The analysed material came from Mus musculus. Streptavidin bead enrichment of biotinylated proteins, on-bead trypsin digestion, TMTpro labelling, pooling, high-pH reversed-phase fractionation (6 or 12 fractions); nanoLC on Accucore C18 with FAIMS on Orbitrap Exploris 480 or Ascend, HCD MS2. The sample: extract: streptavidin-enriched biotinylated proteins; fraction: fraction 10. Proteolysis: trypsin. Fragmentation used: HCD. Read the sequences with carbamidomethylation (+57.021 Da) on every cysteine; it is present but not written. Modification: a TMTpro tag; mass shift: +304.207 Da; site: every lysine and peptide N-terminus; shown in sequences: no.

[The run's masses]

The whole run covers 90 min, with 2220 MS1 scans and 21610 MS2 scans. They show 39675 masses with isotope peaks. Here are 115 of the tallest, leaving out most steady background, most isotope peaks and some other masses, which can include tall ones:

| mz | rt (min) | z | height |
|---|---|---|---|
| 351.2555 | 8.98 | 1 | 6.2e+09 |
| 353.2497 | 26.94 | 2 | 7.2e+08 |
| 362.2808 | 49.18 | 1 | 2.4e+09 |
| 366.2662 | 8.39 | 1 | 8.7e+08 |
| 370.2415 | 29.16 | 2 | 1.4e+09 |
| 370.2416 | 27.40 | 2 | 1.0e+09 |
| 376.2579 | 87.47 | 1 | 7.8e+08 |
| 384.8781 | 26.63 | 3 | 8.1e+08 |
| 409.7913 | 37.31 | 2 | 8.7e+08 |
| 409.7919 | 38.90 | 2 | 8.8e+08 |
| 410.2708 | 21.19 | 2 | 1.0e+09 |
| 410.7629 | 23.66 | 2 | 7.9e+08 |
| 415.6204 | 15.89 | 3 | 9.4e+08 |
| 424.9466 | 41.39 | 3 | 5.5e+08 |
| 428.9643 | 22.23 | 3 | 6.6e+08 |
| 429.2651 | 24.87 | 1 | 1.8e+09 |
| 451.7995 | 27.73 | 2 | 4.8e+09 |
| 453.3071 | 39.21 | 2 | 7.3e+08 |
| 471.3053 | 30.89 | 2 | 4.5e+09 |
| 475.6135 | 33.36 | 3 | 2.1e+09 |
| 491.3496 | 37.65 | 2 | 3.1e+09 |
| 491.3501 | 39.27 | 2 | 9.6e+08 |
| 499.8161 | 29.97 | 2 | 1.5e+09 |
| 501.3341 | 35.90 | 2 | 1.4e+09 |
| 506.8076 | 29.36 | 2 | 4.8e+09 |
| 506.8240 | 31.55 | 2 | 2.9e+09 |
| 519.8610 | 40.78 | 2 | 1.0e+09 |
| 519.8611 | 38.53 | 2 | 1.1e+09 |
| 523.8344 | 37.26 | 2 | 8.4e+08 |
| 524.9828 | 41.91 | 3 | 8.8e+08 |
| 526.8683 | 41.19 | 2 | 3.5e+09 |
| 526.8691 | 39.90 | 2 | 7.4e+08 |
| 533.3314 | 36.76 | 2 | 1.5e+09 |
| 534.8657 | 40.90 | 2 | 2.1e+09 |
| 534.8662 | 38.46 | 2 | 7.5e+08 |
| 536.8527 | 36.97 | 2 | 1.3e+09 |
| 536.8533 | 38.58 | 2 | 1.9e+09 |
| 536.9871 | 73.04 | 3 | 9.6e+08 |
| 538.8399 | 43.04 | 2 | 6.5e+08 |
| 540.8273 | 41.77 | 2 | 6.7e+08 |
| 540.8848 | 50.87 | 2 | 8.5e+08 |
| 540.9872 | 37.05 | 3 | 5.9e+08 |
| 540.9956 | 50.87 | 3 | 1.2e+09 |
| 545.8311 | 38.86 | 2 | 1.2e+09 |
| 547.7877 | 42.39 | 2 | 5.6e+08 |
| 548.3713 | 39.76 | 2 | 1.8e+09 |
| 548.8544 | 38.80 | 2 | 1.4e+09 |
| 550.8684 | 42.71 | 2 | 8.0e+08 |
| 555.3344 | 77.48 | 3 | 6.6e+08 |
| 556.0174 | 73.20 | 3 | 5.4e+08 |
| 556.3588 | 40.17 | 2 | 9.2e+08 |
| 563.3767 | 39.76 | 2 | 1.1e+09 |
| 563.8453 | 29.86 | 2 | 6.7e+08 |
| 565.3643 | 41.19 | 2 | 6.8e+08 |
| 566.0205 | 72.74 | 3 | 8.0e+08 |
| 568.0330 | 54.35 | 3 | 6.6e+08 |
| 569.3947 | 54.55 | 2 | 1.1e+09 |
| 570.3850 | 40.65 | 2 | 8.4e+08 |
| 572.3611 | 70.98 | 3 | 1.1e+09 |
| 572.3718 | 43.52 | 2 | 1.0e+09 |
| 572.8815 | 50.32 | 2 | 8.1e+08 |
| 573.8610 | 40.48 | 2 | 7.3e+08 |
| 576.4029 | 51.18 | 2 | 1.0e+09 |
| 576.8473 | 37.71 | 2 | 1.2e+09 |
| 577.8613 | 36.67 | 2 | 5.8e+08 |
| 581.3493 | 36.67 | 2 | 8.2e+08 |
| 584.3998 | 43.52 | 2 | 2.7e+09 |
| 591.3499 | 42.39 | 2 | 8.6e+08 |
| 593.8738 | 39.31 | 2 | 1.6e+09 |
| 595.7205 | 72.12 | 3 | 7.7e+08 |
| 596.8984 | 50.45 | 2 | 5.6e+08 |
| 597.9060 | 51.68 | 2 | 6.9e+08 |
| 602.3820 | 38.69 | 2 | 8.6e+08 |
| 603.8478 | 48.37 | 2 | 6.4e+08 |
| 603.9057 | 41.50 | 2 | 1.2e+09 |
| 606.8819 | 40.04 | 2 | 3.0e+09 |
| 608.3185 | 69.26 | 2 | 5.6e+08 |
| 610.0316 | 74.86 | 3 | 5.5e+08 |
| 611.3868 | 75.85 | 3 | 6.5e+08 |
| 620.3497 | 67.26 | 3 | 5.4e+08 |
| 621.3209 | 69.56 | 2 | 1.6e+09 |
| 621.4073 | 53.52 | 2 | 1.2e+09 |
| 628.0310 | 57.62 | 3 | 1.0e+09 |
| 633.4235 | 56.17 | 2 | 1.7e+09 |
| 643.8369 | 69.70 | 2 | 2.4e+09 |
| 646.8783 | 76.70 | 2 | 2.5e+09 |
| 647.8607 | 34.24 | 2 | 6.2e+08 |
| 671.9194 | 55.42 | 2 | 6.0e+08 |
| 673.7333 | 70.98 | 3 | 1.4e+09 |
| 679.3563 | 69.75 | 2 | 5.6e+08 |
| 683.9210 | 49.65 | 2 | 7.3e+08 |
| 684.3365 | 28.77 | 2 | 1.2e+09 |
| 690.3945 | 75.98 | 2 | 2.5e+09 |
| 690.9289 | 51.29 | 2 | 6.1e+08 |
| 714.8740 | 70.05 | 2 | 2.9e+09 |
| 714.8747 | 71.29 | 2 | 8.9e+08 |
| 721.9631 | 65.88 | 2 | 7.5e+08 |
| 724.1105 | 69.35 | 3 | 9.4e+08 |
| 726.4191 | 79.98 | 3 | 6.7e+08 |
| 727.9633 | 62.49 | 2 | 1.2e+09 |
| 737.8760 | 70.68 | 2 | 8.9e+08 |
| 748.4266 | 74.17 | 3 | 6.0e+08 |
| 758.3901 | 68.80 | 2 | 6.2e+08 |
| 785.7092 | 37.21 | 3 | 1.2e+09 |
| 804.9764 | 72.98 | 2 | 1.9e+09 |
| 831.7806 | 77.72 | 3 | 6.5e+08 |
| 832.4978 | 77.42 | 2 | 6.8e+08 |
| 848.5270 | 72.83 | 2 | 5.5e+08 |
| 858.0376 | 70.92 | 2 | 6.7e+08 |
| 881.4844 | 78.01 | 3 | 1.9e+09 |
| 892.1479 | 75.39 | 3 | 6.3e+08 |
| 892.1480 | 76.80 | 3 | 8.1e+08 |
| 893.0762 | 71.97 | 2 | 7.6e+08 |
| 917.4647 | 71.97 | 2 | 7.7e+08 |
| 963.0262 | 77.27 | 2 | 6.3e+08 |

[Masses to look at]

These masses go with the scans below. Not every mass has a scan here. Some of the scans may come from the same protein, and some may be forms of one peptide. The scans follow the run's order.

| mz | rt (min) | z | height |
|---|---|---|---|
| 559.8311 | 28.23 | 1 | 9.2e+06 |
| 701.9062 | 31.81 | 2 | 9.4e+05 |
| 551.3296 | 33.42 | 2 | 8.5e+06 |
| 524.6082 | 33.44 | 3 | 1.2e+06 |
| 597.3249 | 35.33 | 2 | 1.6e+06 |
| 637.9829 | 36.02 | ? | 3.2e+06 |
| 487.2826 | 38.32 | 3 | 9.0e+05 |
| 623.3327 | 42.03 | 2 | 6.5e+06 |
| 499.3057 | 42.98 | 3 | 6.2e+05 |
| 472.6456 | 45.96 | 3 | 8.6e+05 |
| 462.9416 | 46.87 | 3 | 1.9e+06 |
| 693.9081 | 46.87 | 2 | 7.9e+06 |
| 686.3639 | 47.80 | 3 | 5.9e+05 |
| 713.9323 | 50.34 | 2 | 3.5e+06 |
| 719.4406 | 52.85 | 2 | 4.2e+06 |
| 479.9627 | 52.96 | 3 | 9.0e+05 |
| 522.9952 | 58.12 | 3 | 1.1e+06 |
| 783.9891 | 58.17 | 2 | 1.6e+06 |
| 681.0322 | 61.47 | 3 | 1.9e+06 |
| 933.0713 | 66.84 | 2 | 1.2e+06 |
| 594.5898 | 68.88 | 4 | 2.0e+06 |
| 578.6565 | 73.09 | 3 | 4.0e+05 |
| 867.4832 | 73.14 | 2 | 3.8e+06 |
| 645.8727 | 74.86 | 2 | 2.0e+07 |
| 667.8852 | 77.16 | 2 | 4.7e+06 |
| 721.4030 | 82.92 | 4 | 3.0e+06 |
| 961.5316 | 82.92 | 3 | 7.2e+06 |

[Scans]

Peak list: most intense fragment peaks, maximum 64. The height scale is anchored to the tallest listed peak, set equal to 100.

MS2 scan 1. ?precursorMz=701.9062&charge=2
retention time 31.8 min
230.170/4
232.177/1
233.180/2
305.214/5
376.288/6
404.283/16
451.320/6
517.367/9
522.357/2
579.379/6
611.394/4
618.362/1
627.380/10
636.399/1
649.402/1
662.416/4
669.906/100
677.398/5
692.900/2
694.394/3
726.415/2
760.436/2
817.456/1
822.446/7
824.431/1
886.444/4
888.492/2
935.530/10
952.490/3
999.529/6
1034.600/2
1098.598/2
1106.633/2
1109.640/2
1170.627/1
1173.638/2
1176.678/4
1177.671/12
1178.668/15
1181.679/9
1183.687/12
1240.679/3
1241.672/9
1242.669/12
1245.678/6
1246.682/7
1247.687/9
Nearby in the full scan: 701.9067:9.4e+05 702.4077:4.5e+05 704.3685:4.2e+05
Assigned peaks: y(1) 451.32 | y(2) 522.36 | y(3) 579.38 | y(4) 726.42 | y(5) 886.44 | y(6) 999.53 | b(1) 404.28 | b(2) 517.37 | b(3) 677.40 | b(4) 824.43 | b(6) 952.49 | y(4)-64 662.42 | y(5)-64 822.45 | y(6)-64 935.53 | b(4)-64 760.44 | b(5)-64 817.46 | b(6)-64 888.49 | a(1) 376.29 | a(3) 649.40 | precursor-64^2 669.91 | precursor-18^2 692.90 | intact tag 305.21
First choice: VICM(+15.99)GAK (confidence 0.99)
From: Gamma-glutamylcyclotransferase (Ggct, Q9D7X8)

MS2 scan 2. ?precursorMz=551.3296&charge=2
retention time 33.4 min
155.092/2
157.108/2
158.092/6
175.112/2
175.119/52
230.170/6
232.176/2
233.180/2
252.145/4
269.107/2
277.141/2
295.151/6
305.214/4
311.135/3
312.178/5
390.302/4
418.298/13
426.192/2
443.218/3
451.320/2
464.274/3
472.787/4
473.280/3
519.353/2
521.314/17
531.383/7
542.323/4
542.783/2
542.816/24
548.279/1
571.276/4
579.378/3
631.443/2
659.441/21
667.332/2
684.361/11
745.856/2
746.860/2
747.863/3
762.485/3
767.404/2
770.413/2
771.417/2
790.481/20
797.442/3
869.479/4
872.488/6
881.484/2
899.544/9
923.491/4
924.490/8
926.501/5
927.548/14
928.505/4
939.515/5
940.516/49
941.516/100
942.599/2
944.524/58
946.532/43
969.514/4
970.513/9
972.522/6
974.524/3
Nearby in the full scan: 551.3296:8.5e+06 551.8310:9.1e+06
Assigned peaks: y(1) 175.12 | y(2) 312.18 | y(3) 443.22 | y(5) 571.28 | y(6) 684.36 | b(1) 418.30 | b(2) 531.38 | b(4) 659.44 | b(5) 790.48 | b(6) 927.55 | b(6)^2 464.27 | y(1)-18 157.11 | y(1)-17 158.09 | y(2)-17 295.15 | y(3)-17 426.19 | y(6)-17 667.33 | a(1) 390.30 | a(4) 631.44 | a(5) 762.49 | a(6) 899.54 | precursor-18^2 542.32 | precursor-17^2 542.82 | intact tag 305.21
First choice: LLAGMHR (confidence 0.95)
From: GATOR2 complex protein MIOS (Mios, Q8VE19)

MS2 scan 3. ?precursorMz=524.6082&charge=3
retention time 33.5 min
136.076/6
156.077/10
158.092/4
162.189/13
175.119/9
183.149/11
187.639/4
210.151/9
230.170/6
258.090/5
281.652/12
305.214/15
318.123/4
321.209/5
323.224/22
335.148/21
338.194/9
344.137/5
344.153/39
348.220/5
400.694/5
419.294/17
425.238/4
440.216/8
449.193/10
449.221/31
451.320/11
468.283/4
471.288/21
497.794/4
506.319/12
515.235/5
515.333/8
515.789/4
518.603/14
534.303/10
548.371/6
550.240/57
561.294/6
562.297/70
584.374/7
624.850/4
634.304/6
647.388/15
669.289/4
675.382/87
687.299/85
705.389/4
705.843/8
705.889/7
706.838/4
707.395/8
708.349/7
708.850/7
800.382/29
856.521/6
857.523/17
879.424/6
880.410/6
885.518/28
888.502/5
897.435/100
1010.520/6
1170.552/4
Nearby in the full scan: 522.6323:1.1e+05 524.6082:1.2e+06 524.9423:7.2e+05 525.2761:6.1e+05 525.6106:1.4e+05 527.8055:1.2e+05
Assigned peaks: y(1) 175.12 | y(2) 335.15 | y(3) 449.19 | y(4) 550.24 | y(5) 687.30 | y(5)^2 344.15 | y(6) 800.38 | y(6)^2 400.69 | y(7) 897.44 | y(7)^2 449.22 | y(8) 1010.52 | y(9) 1170.55 | b(2) 562.30 | b(3) 675.38 | b(5) 885.52 | y(1)-17 158.09 | y(2)-17 318.12 | y(5)-18 669.29 | y(7)-18 879.42 | y(7)-17 880.41 | y(7)-18^2 440.22 | a(2) 534.30 | a(3) 647.39 | a(5) 857.52 | precursor-18^3 518.60 | intact tag 305.21
First choice: PCLPLHTNCR (confidence 0.99)
From: Intermembrane lipid transfer protein VPS13C (Vps13c, Q8BX70)

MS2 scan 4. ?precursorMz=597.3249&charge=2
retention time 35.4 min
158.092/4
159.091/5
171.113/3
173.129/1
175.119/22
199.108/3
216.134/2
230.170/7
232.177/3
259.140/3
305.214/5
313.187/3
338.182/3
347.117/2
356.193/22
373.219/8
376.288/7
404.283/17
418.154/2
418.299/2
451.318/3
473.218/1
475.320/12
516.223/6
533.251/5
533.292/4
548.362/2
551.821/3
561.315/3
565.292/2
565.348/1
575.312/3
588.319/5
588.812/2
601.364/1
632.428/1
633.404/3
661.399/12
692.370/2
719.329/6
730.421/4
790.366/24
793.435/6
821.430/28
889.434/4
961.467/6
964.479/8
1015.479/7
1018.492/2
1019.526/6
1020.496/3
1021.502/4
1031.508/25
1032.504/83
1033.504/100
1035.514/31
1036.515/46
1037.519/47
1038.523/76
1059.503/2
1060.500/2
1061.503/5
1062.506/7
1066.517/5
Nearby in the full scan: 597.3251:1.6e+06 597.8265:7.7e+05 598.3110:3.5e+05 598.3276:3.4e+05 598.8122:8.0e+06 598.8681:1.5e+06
Assigned peaks: y(1) 175.12 | y(3) 373.22 | y(4) 533.25 | y(5) 719.33 | y(6) 790.37 | b(1) 404.28 | b(2) 475.32 | b(3) 661.40 | b(4) 821.43 | b(6) 1019.53 | y(1)-17 158.09 | y(2)-17 259.14 | y(3)-17 356.19 | y(4)-17 516.22 | a(1) 376.29 | a(3) 633.40 | a(4) 793.44 | precursor-18^2 588.32 | precursor-17^2 588.81 | internal AWC 418.15 | imm(W) 159.09 | intact tag 305.21
First choice: VAWCPTR (confidence 0.99)
From: GATOR2 complex protein MIOS (Mios, Q8VE19)

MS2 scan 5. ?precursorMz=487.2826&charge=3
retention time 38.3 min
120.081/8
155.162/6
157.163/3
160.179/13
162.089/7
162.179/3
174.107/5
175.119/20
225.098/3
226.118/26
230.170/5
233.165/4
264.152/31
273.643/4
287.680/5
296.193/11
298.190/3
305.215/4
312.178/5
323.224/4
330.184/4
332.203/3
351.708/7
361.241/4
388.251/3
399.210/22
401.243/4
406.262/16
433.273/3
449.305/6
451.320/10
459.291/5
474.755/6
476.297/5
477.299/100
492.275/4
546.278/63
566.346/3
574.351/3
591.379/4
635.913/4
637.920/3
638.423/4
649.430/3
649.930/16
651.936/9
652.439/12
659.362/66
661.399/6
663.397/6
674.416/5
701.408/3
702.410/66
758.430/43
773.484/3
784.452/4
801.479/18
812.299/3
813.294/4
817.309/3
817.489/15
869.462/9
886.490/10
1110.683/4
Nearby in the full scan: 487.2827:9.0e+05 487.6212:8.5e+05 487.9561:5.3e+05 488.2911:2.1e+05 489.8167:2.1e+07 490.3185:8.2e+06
Assigned peaks: y(1) 175.12 | y(2) 312.18 | y(3) 399.21 | y(4) 546.28 | y(4)^2 273.64 | y(5) 659.36 | y(5)^2 330.18 | y(6) 758.43 | y(7) 886.49 | y(8)^2 492.28 | b(1) 406.26 | b(2) 477.30 | b(3) 574.35 | b(4) 702.41 | b(5) 801.48 | y(7)-17 869.46 | b(2)-18 459.29 | b(5)-17 784.45 | a(2) 449.31 | a(4) 674.42 | a(5) 773.48 | internal SH 225.10 | internal PQ 226.12 | imm(F) 120.08 | intact tag 305.22
First choice: TAPQVLFSHR (confidence 0.99)
From: Actin-related protein 2/3 complex subunit 2 (Arpc2, Q9CVB6)

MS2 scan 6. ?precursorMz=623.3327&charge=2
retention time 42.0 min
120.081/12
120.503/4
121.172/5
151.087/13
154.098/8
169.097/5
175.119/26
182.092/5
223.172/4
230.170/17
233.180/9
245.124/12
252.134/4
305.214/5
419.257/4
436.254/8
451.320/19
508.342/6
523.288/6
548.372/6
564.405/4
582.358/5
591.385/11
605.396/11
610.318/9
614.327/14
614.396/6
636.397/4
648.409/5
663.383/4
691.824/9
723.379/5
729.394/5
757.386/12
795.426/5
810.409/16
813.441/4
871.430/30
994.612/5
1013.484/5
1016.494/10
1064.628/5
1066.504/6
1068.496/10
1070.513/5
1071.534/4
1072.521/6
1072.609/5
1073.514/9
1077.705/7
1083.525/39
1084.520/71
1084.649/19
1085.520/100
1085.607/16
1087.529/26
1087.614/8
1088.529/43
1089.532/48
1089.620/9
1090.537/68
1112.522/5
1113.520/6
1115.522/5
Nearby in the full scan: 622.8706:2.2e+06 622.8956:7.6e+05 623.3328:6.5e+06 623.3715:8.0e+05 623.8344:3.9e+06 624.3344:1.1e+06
Assigned peaks: y(1) 175.12 | y(6) 723.38 | y(7) 810.41 | b(1) 436.25 | b(2) 523.29 | b(3) 610.32 | b(4) 757.39 | b(5) 871.43 | y(2)-17 245.12 | a(4) 729.39 | precursor-18^2 614.33 | imm(F) 120.08 | intact tag 305.21
First choice: MSSFNLSR (confidence 0.99)
From: Intermembrane lipid transfer protein VPS13C (Vps13c, Q8BX70)

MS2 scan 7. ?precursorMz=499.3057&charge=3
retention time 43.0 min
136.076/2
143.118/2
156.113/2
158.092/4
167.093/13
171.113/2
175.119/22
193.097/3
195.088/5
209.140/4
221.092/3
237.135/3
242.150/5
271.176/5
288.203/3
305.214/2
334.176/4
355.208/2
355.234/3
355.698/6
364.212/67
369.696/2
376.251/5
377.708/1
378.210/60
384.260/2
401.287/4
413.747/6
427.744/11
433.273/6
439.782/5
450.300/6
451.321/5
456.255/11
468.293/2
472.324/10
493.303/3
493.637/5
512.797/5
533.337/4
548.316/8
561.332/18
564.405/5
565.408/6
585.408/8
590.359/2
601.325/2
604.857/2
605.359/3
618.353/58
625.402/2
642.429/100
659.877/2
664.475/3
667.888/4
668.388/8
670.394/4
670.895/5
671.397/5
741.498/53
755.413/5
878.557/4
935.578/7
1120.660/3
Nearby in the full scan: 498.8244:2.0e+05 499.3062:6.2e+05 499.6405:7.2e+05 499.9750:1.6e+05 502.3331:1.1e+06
Assigned peaks: y(1) 175.12 | y(2) 288.20 | y(3) 401.29 | y(4) 472.32 | y(5) 585.41 | y(6) 642.43 | y(7) 741.50 | y(8) 878.56 | y(8)^2 439.78 | y(9) 935.58 | y(9)^2 468.29 | y(11) 1120.66 | b(1) 376.25 | b(2) 433.27 | b(3) 561.33 | b(4) 618.35 | b(5) 755.41 | b(5)^2 378.21 | b(6)^2 427.74 | b(7)^2 456.26 | b(8)^2 512.80 | b(9)^2 548.32 | b(10)^2 604.86 | y(1)-17 158.09 | y(2)-17 271.18 | y(3)-17 384.26 | y(6)-17 625.40 | b(4)-17 601.33 | b(5)-17^2 369.70 | a(3) 533.34 | a(4) 590.36 | precursor-18^3 493.30 | internal GL-28 143.12 | internal GH-28 167.09 | internal GL 171.11 | internal GH 195.09 | internal HV-28 209.14 | internal HV 237.14 | internal GLA 242.15 | internal GLAL 355.23 | intact tag 305.21
First choice: AGQGHVGLALLR (confidence 0.99)
From: Iron-sulfur cluster assembly factor IBA57, mitochondrial (Iba57, Q8CAK1)

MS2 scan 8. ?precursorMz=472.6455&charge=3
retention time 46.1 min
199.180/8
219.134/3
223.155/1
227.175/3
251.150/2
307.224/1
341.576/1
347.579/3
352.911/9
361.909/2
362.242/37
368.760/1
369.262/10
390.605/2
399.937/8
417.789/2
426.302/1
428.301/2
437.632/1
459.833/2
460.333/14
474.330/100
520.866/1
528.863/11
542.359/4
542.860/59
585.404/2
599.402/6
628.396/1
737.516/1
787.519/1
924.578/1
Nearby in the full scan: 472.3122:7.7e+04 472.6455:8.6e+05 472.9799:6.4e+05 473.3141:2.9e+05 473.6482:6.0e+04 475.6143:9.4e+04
Assigned peaks: y(2) 219.13 | b(1) 737.52 | b(1)^2 369.26 | b(2)^2 417.79 | b(3)^2 474.33 | b(4)^2 542.86 | b(5)^2 599.40 | internal LI-28 199.18 | internal IH-28 223.16 | internal LI 227.18 | internal IH 251.15
First choice: KPIHLIS (confidence 0.95)
From: Intermembrane lipid transfer protein VPS13C (Vps13c, Q8BX70)

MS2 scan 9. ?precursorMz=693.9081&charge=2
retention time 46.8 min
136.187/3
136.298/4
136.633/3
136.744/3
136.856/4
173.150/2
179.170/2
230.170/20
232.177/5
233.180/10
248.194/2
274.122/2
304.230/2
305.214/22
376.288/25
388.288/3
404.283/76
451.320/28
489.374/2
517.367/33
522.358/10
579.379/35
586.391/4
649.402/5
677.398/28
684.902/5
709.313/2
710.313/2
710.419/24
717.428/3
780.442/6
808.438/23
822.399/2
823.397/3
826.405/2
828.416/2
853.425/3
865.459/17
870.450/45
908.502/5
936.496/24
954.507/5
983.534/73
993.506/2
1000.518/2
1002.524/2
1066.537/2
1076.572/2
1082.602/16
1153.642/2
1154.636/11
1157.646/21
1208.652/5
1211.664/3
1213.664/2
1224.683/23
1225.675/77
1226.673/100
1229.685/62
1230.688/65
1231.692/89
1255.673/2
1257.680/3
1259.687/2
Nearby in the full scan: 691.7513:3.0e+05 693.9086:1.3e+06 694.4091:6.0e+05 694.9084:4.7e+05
Relative to scan 1, this peptide measures about 16.00 Da lighter. The peaks in common include scan 1's b(1), b(2), b(3), y(1), y(2) and y(3). Moved by the same mass: scan 1's b(4) to 808.44, b(6) to 936.50, y(4) to 710.42, y(5) to 870.45, y(6) to 983.53.
Assigned peaks: y(1) 451.32 | y(2) 522.36 | y(3) 579.38 | y(4) 710.42 | y(5) 870.45 | y(6) 983.53 | b(1) 404.28 | b(2) 517.37 | b(3) 677.40 | b(4) 808.44 | b(5) 865.46 | b(6) 936.50 | y(5)-17 853.43 | a(1) 376.29 | a(2) 489.37 | a(3) 649.40 | a(4) 780.44 | a(6) 908.50 | precursor-18^2 684.90 | internal IC 274.12 | intact tag 305.21
First choice: VICMGAK (confidence 0.99)
From: Gamma-glutamylcyclotransferase (Ggct, Q9D7X8)

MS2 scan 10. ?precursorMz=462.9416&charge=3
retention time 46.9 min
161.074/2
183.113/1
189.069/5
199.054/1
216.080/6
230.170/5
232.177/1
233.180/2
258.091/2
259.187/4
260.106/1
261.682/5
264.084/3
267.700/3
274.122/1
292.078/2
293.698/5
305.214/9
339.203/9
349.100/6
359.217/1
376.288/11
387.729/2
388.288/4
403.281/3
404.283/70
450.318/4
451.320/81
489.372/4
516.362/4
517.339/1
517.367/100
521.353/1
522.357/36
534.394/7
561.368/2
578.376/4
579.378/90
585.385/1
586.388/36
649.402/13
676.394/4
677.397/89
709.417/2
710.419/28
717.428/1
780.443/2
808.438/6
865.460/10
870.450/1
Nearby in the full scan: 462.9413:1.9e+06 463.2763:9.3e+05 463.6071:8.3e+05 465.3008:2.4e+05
Same neutral mass as scan 9, in a different charge state and at about the same time. The peaks in common include scan 9's b(3), b(4), b(5), y(1), y(2), y(3), y(4) and y(5).
Assigned peaks: y(1) 451.32 | y(2) 522.36 | y(2)^2 261.68 | y(3) 579.38 | y(4) 710.42 | y(5) 870.45 | b(1) 404.28 | b(2) 517.37 | b(3) 677.40 | b(4) 808.44 | b(5) 865.46 | y(3)-18 561.37 | a(1) 376.29 | a(2) 489.37 | a(3) 649.40 | a(4) 780.44 | internal MG-28 161.07 | internal MG 189.07 | internal MGA 260.11 | internal CM-28 264.08 | internal IC 274.12 | internal CM 292.08 | internal CMG 349.10 | intact tag 305.21
First choice: VICMGAK (confidence 0.99)
From: Gamma-glutamylcyclotransferase (Ggct, Q9D7X8)

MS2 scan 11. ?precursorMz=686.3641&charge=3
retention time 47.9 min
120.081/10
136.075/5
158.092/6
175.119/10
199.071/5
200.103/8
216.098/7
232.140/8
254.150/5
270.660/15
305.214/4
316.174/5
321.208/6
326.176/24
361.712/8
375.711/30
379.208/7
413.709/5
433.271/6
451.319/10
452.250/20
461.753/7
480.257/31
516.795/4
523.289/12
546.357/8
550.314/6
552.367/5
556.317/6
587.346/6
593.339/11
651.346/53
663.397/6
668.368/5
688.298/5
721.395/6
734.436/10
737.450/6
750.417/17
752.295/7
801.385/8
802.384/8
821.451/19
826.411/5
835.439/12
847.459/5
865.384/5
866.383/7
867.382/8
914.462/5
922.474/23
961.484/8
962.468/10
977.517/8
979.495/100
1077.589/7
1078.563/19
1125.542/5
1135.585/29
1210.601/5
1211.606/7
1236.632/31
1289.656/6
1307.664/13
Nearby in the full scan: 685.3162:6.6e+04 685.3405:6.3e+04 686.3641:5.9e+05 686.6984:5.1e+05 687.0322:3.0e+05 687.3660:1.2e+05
Assigned peaks: y(1) 175.12 | y(2) 232.14 | y(3) 379.21 | y(4) 480.26 | y(5) 593.34 | y(6) 721.40 | y(7) 835.44 | y(8) 922.47 | y(9) 979.50 | y(10) 1078.56 | y(11) 1135.59 | y(12) 1236.63 | y(13) 1307.66 | b(1) 452.25 | b(2) 523.29 | b(3) 651.35 | b(4) 750.42 | b(5) 821.45 | y(1)-17 158.09 | y(9)-18 961.48 | y(9)-17 962.47 | y(13)-18 1289.66 | b(3)-64 587.35 | internal AQ 200.10 | imm(F) 120.08 | intact tag 305.21
First choice: M(+15.99)AQVATGVGSNQITFGR (confidence 0.99)
From: Epsin-2 (Epn2, Q8CHU3)

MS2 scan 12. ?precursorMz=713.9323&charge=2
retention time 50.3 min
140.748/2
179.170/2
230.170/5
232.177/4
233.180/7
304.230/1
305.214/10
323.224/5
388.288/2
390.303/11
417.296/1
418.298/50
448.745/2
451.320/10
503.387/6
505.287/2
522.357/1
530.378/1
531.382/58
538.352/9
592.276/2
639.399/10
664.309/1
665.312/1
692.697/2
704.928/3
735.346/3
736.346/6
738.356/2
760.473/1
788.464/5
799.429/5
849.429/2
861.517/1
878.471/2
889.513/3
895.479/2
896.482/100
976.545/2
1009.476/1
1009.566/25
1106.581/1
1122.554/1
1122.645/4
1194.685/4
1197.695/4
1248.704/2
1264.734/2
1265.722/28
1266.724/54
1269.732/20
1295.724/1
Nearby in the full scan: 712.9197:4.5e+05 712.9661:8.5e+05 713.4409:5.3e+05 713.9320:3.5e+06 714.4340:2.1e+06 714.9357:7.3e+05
Assigned peaks: y(1) 451.32 | y(2) 538.35 | y(3) 639.40 | y(4) 799.43 | y(5) 896.48 | y(5)^2 448.75 | y(6) 1009.57 | y(6)^2 505.29 | b(1) 418.30 | b(2) 531.38 | b(4) 788.46 | b(5) 889.51 | b(6) 976.55 | y(5)-18 878.47 | a(1) 390.30 | a(2) 503.39 | a(4) 760.47 | a(5) 861.52 | precursor-18^2 704.93 | intact tag 305.21
First choice: LLPCTSK (confidence 0.99)
From: Integrator complex subunit 10 (Ints10, Q8K2A7)

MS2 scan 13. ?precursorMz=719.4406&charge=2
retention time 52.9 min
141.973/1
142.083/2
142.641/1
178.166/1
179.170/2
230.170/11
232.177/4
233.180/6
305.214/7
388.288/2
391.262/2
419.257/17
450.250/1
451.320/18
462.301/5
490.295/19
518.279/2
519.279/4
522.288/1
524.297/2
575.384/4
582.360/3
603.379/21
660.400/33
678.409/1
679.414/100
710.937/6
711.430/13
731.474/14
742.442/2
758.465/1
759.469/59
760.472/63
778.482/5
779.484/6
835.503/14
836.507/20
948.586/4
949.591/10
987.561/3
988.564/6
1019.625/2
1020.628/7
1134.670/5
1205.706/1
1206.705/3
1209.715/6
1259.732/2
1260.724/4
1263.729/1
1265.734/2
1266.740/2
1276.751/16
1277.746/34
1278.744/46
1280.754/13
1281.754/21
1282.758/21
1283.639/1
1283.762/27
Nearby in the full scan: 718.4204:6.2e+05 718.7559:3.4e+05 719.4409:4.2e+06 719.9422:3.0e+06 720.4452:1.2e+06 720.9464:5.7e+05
Assigned peaks: y(1) 451.32 | y(2) 582.36 | y(3) 679.41 | y(4) 778.48 | y(5) 835.50 | y(6) 948.59 | y(7) 1019.63 | b(1) 419.26 | b(2) 490.30 | b(3) 603.38 | b(4) 660.40 | b(5) 759.47 | b(7) 987.56 | y(4)-18 760.47 | b(5)-17 742.44 | a(1) 391.26 | a(2) 462.30 | a(3) 575.38 | a(5) 731.47 | intact tag 305.21
First choice: NALGVPMK (confidence 0.99)
From: Intermembrane lipid transfer protein VPS13C (Vps13c, Q8BX70)

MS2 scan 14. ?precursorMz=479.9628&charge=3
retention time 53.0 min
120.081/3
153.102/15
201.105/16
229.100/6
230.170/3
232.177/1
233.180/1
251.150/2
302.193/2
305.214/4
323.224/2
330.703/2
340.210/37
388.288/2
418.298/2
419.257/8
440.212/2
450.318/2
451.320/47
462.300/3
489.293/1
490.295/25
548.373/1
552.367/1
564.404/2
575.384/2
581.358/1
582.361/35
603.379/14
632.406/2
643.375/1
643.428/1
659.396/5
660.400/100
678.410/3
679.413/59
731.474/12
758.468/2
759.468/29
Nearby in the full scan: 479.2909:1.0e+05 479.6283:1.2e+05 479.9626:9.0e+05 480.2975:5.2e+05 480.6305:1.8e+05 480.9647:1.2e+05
The same neutral mass as scan 13, at another charge and at about the same time. The peaks in common include that scan's b(1), b(2), b(3), b(4), b(5), y(1), y(2) and y(3).
Assigned peaks: y(1) 451.32 | y(2) 582.36 | y(3) 679.41 | y(3)^2 340.21 | b(1) 419.26 | b(2) 490.30 | b(3) 603.38 | b(4) 660.40 | b(5) 759.47 | b(4)-17 643.38 | a(2) 462.30 | a(3) 575.38 | a(4) 632.41 | a(5) 731.47 | internal PM-28 201.11 | internal PM 229.10 | intact tag 305.21
First choice: NALGVPMK (confidence 0.99)
From: Intermembrane lipid transfer protein VPS13C (Vps13c, Q8BX70)

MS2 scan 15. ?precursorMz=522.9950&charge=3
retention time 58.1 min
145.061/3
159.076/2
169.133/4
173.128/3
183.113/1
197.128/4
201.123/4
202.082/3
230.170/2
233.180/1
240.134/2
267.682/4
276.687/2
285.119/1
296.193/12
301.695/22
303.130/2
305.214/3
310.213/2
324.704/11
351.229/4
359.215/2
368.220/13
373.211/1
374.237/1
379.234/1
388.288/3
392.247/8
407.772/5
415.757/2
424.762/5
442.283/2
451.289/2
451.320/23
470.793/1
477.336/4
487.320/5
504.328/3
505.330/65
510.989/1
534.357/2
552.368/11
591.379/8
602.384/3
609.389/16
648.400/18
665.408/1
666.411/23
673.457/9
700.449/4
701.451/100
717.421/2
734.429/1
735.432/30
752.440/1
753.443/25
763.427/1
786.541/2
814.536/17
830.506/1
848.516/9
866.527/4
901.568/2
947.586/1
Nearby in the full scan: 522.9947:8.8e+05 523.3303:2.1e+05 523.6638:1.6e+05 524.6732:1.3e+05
Assigned peaks: y(1) 451.32 | y(2) 552.37 | y(2)^2 276.69 | y(3) 609.39 | y(4) 666.41 | y(5) 753.44 | y(6) 866.53 | b(1) 392.25 | b(2) 505.33 | b(3) 602.38 | b(4) 701.45 | b(5) 814.54 | b(6) 901.57 | y(2)-18 534.36 | y(2)-18^2 267.68 | y(3)-18 591.38 | y(3)-18^2 296.19 | y(4)-18 648.40 | y(4)-18^2 324.70 | y(5)-18 735.43 | y(5)-18^2 368.22 | y(6)-18 848.52 | y(6)-18^2 424.76 | y(7)-18 947.59 | b(2)-18 487.32 | a(2) 477.34 | a(4) 673.46 | a(5) 786.54 | internal SG 145.06 | internal GT 159.08 | internal PV-28 169.13 | internal LS-28 173.13 | internal LS-18 183.11 | internal PV 197.13 | internal LS 201.12 | internal SGG 202.08 | internal SGGT 303.13 | internal IPV 310.21 | intact tag 305.21
First choice: SIPVLSGGTK (confidence 0.99)
From: Intermembrane lipid transfer protein VPS13C (Vps13c, Q8BX70)

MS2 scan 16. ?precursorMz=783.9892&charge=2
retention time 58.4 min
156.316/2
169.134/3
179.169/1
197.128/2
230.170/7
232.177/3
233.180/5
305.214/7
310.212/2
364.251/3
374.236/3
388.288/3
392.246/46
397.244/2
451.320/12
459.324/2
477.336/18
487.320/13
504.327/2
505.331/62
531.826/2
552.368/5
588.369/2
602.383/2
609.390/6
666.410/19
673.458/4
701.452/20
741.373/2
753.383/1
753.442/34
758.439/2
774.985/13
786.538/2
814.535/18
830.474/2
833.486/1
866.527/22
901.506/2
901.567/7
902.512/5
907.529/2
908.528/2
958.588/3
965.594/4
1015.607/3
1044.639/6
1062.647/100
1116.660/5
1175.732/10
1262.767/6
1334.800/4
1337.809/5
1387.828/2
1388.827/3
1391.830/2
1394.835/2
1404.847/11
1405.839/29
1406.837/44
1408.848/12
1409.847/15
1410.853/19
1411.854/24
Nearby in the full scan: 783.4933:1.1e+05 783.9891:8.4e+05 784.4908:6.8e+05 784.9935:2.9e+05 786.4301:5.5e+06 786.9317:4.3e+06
Same neutral mass as scan 15, in a different charge state and at about the same time. Shared peaks include that scan's b(5), b(6), y(1), y(2), y(3), y(4), y(5) and y(6).
Assigned peaks: y(1) 451.32 | y(2) 552.37 | y(3) 609.39 | y(4) 666.41 | y(5) 753.44 | y(6) 866.53 | y(7) 965.59 | y(8) 1062.65 | y(8)^2 531.83 | y(9) 1175.73 | y(9)^2 588.37 | b(1) 392.25 | b(2) 505.33 | b(3) 602.38 | b(4) 701.45 | b(5) 814.54 | b(6) 901.57 | b(7) 958.59 | b(8) 1015.61 | b(9) 1116.66 | y(8)-18 1044.64 | b(2)-18 487.32 | a(1) 364.25 | a(2) 477.34 | a(4) 673.46 | a(5) 786.54 | precursor-18^2 774.99 | internal PV-28 169.13 | internal PV 197.13 | internal IPV 310.21 | internal PVLS 397.24 | intact tag 305.21
First choice: SIPVLSGGTK (confidence 0.99)
From: Intermembrane lipid transfer protein VPS13C (Vps13c, Q8BX70)

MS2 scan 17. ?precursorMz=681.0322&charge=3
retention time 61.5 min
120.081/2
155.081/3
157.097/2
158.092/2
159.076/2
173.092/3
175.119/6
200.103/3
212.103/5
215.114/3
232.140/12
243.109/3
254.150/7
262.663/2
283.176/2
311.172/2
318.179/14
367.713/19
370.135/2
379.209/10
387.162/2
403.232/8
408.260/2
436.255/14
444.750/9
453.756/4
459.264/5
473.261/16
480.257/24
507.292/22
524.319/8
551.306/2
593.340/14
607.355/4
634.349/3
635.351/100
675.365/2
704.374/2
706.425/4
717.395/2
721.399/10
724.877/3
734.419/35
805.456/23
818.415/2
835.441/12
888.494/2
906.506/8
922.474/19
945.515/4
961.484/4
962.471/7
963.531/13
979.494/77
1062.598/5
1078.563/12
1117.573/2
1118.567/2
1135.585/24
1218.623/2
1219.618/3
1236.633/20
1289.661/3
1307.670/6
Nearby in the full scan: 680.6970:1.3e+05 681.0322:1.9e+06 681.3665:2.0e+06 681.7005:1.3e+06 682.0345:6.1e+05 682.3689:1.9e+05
Compared with scan 11, the neutral mass is about 16.00 Da lighter. Recurring here: that scan's y(6), y(7), y(8), y(9), y(10), y(11), y(12) and y(13). Shifted by that mass: that scan's b(1) to 436.26, b(2) to 507.29, b(3) to 635.35, b(4) to 734.42, b(5) to 805.46.
Assigned peaks: y(1) 175.12 | y(2) 232.14 | y(3) 379.21 | y(4) 480.26 | y(5) 593.34 | y(6) 721.40 | y(7) 835.44 | y(8) 922.47 | y(9) 979.49 | y(10) 1078.56 | y(11) 1135.59 | y(12) 1236.63 | y(13) 1307.67 | b(1) 436.26 | b(2) 507.29 | b(3) 635.35 | b(4) 734.42 | b(5) 805.46 | b(6) 906.51 | b(7) 963.53 | b(8) 1062.60 | y(1)-17 158.09 | y(2)-17 215.11 | y(6)-17 704.37 | y(7)-17 818.42 | y(9)-18 961.48 | y(9)-17 962.47 | y(11)-18 1117.57 | y(11)-17 1118.57 | y(12)-18 1218.62 | y(13)-18 1289.66 | b(4)-17 717.40 | b(6)-18 888.49 | b(7)-18 945.52 | a(1) 408.26 | a(3) 607.36 | a(4) 706.43 | internal AT-18 155.08 | internal GV 157.10 | internal TG 159.08 | internal AT 173.09 | internal AQ 200.10 | internal NQ 243.11 | internal GSNQ 387.16 | imm(F) 120.08 | y(12)-18 iso1 1219.62
First choice: MAQVATGVGSNQITFGR (confidence 0.99)
From: Epsin-2 (Epn2, Q8CHU3)

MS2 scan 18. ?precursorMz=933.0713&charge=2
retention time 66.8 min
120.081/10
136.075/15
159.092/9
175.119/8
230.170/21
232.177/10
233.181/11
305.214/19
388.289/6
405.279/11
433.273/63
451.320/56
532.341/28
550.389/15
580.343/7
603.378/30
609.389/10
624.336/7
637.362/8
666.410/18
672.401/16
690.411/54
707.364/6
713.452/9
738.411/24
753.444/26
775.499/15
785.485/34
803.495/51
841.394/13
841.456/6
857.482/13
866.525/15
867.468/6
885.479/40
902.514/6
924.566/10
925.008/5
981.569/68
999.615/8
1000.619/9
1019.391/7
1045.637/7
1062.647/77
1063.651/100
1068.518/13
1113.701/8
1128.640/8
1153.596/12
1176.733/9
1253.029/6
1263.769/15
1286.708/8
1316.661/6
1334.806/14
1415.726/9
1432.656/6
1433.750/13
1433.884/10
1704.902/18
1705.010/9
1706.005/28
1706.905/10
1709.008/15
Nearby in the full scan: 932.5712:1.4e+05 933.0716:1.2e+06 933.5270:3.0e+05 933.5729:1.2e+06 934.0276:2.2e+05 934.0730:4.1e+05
Compared with scan 16, this peptide measures about 298.16 Da heavier. Recurring here: scan 16's y(1), y(3), y(4), y(5), y(6) and y(8). Shifted by that mass: that scan's b(1) to 690.41 (b(4) here), b(2) to 803.50 (b(5) here), b(4) to 999.62 (b(7) here).
Assigned peaks: y(1) 451.32 | y(3) 609.39 | y(4) 666.41 | y(5) 753.44 | y(6) 866.53 | y(8) 1062.65 | b(1) 433.27 | b(2) 532.34 | b(3) 603.38 | b(4) 690.41 | b(5) 803.50 | b(7) 999.62 | b(4)-18 672.40 | b(5)-18 785.49 | a(1) 405.28 | a(5) 775.50 | precursor-17^2 924.57 | intact tag 305.21 | b(7) iso1 1000.62 | y(8) iso1 1063.65
First choice: QVASIPVLSGGTK (confidence 0.99)
From: Intermembrane lipid transfer protein VPS13C (Vps13c, Q8BX70)

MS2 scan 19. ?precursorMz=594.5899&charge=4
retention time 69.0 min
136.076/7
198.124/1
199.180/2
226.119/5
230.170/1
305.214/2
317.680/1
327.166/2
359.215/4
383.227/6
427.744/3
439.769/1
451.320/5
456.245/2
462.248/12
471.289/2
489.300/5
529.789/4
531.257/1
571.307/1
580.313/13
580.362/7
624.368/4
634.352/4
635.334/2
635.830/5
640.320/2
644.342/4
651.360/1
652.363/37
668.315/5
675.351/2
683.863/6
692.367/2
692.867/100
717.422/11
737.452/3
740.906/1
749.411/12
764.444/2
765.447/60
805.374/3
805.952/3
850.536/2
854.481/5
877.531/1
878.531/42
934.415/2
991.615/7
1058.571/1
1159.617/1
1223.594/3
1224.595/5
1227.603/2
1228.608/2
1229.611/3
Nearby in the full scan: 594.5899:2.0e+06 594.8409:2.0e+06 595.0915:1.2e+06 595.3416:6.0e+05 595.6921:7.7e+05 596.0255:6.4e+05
Assigned peaks: y(1) 451.32 | y(2) 580.36 | y(3) 717.42 | y(3)^2 359.22 | y(4) 854.48 | y(4)^2 427.74 | y(6) 1058.57 | y(6)^2 529.79 | y(7) 1159.62 | y(7)^2 580.31 | y(8)^2 644.34 | y(9)^2 692.87 | y(9)^3 462.25 | y(10)^2 749.41 | y(11)^2 805.95 | b(2) 489.30 | b(3) 652.36 | b(4) 765.45 | b(5) 878.53 | b(6) 991.62 | y(7)-18^2 571.31 | y(8)-18^2 635.33 | y(8)-17^2 635.83 | y(9)-18^2 683.86 | b(2)-18 471.29 | b(3)-18 634.35 | a(3) 624.37 | a(4) 737.45 | a(5) 850.54 | internal PQ-28 198.12 | internal PQ 226.12 | internal PQT 327.17 | internal PQTGF 531.26 | internal PQTGFH 668.32 | imm(Y) 136.08 | intact tag 305.21
First choice: PSYLIIPQTGFHHEK (confidence 0.99)
From: Intermembrane lipid transfer protein VPS13C (Vps13c, Q8BX70)

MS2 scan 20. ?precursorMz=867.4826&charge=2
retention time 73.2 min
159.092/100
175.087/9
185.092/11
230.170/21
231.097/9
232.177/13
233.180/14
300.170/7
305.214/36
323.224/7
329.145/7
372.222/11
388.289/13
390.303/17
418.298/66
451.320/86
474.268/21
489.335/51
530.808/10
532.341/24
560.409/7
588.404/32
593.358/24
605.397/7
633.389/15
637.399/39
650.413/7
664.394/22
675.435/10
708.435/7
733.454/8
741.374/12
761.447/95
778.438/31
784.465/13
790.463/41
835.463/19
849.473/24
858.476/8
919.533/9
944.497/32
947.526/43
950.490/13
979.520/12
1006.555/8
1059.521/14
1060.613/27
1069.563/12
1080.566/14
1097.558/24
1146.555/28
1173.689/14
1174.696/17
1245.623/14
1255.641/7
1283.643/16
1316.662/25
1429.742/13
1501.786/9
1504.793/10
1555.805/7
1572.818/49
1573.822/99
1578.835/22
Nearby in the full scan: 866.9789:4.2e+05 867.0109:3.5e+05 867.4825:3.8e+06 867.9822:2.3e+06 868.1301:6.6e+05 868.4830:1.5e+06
Assigned peaks: y(1) 451.32 | y(2) 637.40 | y(3) 784.47 | y(4) 944.50 | y(5) 1059.52 | y(6) 1146.56 | y(7) 1245.62 | y(8) 1316.66 | b(1) 418.30 | b(2) 489.34 | b(3) 588.40 | b(4) 675.44 | b(5) 790.46 | b(6) 950.49 | b(7) 1097.56 | b(8) 1283.64 | a(1) 390.30 | a(3) 560.41 | a(7) 1069.56 | a(8) 1255.64 | precursor-18^2 858.48 | imm(W) 159.09 | intact tag 305.21
First choice: LAVSDCFWK (confidence 0.99)
From: Dynamin-like GTPase OPA1, mitochondrial (Opa1, P58281)

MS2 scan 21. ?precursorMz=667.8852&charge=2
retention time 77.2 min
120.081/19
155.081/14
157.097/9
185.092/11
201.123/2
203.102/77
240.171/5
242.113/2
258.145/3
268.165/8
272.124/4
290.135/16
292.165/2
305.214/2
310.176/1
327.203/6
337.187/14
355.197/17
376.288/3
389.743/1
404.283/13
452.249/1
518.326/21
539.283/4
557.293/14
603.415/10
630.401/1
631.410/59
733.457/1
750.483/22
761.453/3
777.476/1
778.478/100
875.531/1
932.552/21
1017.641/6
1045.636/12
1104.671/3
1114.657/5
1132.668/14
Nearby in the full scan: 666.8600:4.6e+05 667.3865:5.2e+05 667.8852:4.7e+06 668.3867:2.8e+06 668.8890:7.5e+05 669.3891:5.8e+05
Assigned peaks: y(2) 203.10 | y(3) 290.14 | y(6) 557.29 | b(1) 404.28 | b(2) 518.33 | b(3) 631.41 | b(4) 778.48 | b(5) 875.53 | b(6) 932.55 | b(7) 1045.64 | b(8) 1132.67 | y(2)-18 185.09 | y(3)-18 272.12 | y(6)-18 539.28 | b(4)-17 761.45 | b(8)-18 1114.66 | a(1) 376.29 | a(3) 603.42 | a(4) 750.48 | a(7) 1017.64 | a(8) 1104.67 | internal PG 155.08 | internal LS 201.12 | internal GLS 258.15 | internal PGL 268.17 | internal PGLS 355.20 | internal PGLSP 452.25 | imm(F) 120.08 | intact tag 305.21
First choice: VNLFPGLSPS (confidence 0.99)
From: 182 kDa tankyrase-1-binding protein (Tnks1bp1, P58871)

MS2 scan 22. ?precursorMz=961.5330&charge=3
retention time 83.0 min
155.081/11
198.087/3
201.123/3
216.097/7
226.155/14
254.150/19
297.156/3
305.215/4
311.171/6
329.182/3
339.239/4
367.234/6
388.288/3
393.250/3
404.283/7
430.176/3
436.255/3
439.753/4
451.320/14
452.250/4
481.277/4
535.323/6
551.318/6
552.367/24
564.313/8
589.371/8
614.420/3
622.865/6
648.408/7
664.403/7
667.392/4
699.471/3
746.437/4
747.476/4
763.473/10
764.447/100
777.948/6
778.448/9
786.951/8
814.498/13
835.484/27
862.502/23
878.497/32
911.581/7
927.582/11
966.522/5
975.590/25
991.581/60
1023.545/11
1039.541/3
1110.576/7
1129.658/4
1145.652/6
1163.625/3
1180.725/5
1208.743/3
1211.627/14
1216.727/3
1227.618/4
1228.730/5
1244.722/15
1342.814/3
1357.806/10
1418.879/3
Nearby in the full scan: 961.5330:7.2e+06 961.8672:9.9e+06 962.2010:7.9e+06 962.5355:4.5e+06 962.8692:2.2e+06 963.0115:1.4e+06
Assigned peaks: y(1) 451.32 | y(2) 552.37 | y(3) 667.39 | y(4) 764.45 | y(5) 835.48 | y(6) 966.52 | y(7) 1023.55 | y(8) 1110.58 | y(9) 1211.63 | b(1) 452.25 | b(2) 551.32 | b(3) 664.40 | b(4) 763.47 | b(5) 878.50 | b(6) 991.58 | b(8) 1145.65 | b(9) 1244.72 | b(10) 1357.81 | y(4)-18 746.44 | b(4)-64 699.47 | b(5)-64 814.50 | b(6)-64 927.58 | b(9)-64 1180.73 | a(9) 1216.73 | internal PG 155.08 | internal NT-18 198.09 | internal TV 201.12 | internal NT 216.10 | internal PGV 254.15 | internal INT-18 311.17 | internal INT 329.18 | internal LPGV 367.23 | internal PGVIN 481.28 | intact tag 305.22
First choice: M(+15.99)VLVDLPGVINTVTSGMAPDTK (confidence 0.99)
From: Dynamin-like GTPase OPA1, mitochondrial (Opa1, P58281)

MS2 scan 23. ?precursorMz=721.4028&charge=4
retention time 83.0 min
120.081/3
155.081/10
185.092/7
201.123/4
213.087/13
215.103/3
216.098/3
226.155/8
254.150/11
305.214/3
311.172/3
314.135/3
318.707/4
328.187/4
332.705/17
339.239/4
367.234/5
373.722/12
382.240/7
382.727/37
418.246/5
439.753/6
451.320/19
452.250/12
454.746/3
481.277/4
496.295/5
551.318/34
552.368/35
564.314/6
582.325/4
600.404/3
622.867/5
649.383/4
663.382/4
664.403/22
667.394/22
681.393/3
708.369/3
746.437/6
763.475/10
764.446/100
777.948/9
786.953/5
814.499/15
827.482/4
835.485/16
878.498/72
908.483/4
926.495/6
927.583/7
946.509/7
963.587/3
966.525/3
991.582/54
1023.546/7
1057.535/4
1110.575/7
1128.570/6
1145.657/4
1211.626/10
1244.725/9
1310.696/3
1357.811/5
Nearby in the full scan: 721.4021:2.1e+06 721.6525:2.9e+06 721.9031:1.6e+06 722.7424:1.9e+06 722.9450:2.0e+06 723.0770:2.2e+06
The same neutral mass as scan 22, at another charge and at about the same time. Recurring here: scan 22's y(2), y(3), y(4), y(5), y(6), y(7), y(8) and y(9).
Assigned peaks: y(1) 451.32 | y(2) 552.37 | y(3) 667.39 | y(4) 764.45 | y(4)^2 382.73 | y(5) 835.49 | y(5)^2 418.25 | y(6) 966.53 | y(7) 1023.55 | y(8) 1110.58 | y(9) 1211.63 | y(10) 1310.70 | y(16)^2 946.51 | b(1) 452.25 | b(2) 551.32 | b(3) 664.40 | b(4) 763.48 | b(5) 878.50 | b(6) 991.58 | b(8) 1145.66 | b(9) 1244.73 | b(10) 1357.81 | y(3)-18 649.38 | y(4)-18 746.44 | y(4)-18^2 373.72 | b(3)-64 600.40 | b(5)-64 814.50 | b(6)-64 927.58 | a(6) 963.59 | internal PG 155.08 | internal PD-28 185.09 | internal TV 201.12 | internal PD 213.09 | internal VD 215.10 | internal NT 216.10 | internal PGV 254.15 | internal PDT 314.14 | internal LVD 328.19 | internal LPGV 367.23 | internal PGVIN 481.28 | internal PGVINT 582.33 | intact tag 305.21
First choice: M(+15.99)VLVDLPGVINTVTSGMAPDTK (confidence 0.99)
From: Dynamin-like GTPase OPA1, mitochondrial (Opa1, P58281)

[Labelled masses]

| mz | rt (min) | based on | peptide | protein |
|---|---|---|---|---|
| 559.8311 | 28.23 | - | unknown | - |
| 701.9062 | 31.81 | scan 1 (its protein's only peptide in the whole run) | VICM(+15.99)GAK | Ggct (rests on one peptide) |
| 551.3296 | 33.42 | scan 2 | LLAGMHR | Mios |
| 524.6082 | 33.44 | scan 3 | PCLPLHTNCR | Vps13c |
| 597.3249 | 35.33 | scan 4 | VAWCPTR | Mios |
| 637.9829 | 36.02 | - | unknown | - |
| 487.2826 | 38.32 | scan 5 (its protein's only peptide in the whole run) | TAPQVLFSHR | Arpc2 (rests on one peptide) |
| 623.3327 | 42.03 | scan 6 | MSSFNLSR | Vps13c |
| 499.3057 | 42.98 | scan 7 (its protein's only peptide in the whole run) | AGQGHVGLALLR | Iba57 (rests on one peptide) |
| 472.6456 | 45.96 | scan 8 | KPIHLIS | Vps13c |
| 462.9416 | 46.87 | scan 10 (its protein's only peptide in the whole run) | VICMGAK | Ggct (rests on one peptide) |
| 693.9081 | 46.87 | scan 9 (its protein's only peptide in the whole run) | VICMGAK | Ggct (rests on one peptide) |
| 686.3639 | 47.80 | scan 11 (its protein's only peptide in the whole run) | M(+15.99)AQVATGVGSNQITFGR | Epn2 (rests on one peptide) |
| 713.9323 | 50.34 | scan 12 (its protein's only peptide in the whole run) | LLPCTSK | Ints10 (rests on one peptide) |
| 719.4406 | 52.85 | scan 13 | NALGVPMK | Vps13c |
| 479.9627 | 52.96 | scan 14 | NALGVPMK | Vps13c |
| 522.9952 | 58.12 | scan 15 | SIPVLSGGTK | Vps13c |
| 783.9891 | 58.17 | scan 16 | SIPVLSGGTK | Vps13c |
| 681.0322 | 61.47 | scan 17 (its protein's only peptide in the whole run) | MAQVATGVGSNQITFGR | Epn2 (rests on one peptide) |
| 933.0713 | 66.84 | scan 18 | QVASIPVLSGGTK | Vps13c |
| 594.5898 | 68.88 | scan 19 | PSYLIIPQTGFHHEK | Vps13c |
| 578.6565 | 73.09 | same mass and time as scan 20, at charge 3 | LAVSDCFWK | Opa1 |
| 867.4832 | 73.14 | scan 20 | LAVSDCFWK | Opa1 |
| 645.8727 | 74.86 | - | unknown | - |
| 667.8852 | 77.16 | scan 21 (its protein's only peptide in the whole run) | VNLFPGLSPS | Tnks1bp1 (rests on one peptide) |
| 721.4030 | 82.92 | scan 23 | M(+15.99)VLVDLPGVINTVTSGMAPDTK | Opa1 |
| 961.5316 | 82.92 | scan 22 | M(+15.99)VLVDLPGVINTVTSGMAPDTK | Opa1 |

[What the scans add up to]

- Scans 2 and 4: 2 peptides of GATOR2 complex protein MIOS (Mios, Q8VE19). These scans cover residues 200-206 and 273-279 of its 875 residues.
- Scans 3, 6, 8, 13, 14, 15, 16, 18 and 19: 7 peptides of Intermembrane lipid transfer protein VPS13C (Vps13c, Q8BX70). These scans cover residues 362-371, 695-709, 845-857, 974-980, 2423-2430 and 2852-2859 of its 3748 residues.
- Scans 20, 22 and 23: 2 peptides of Dynamin-like GTPase OPA1, mitochondrial (Opa1, P58281). These scans cover residues 394-415 and 546-554 of its 960 residues.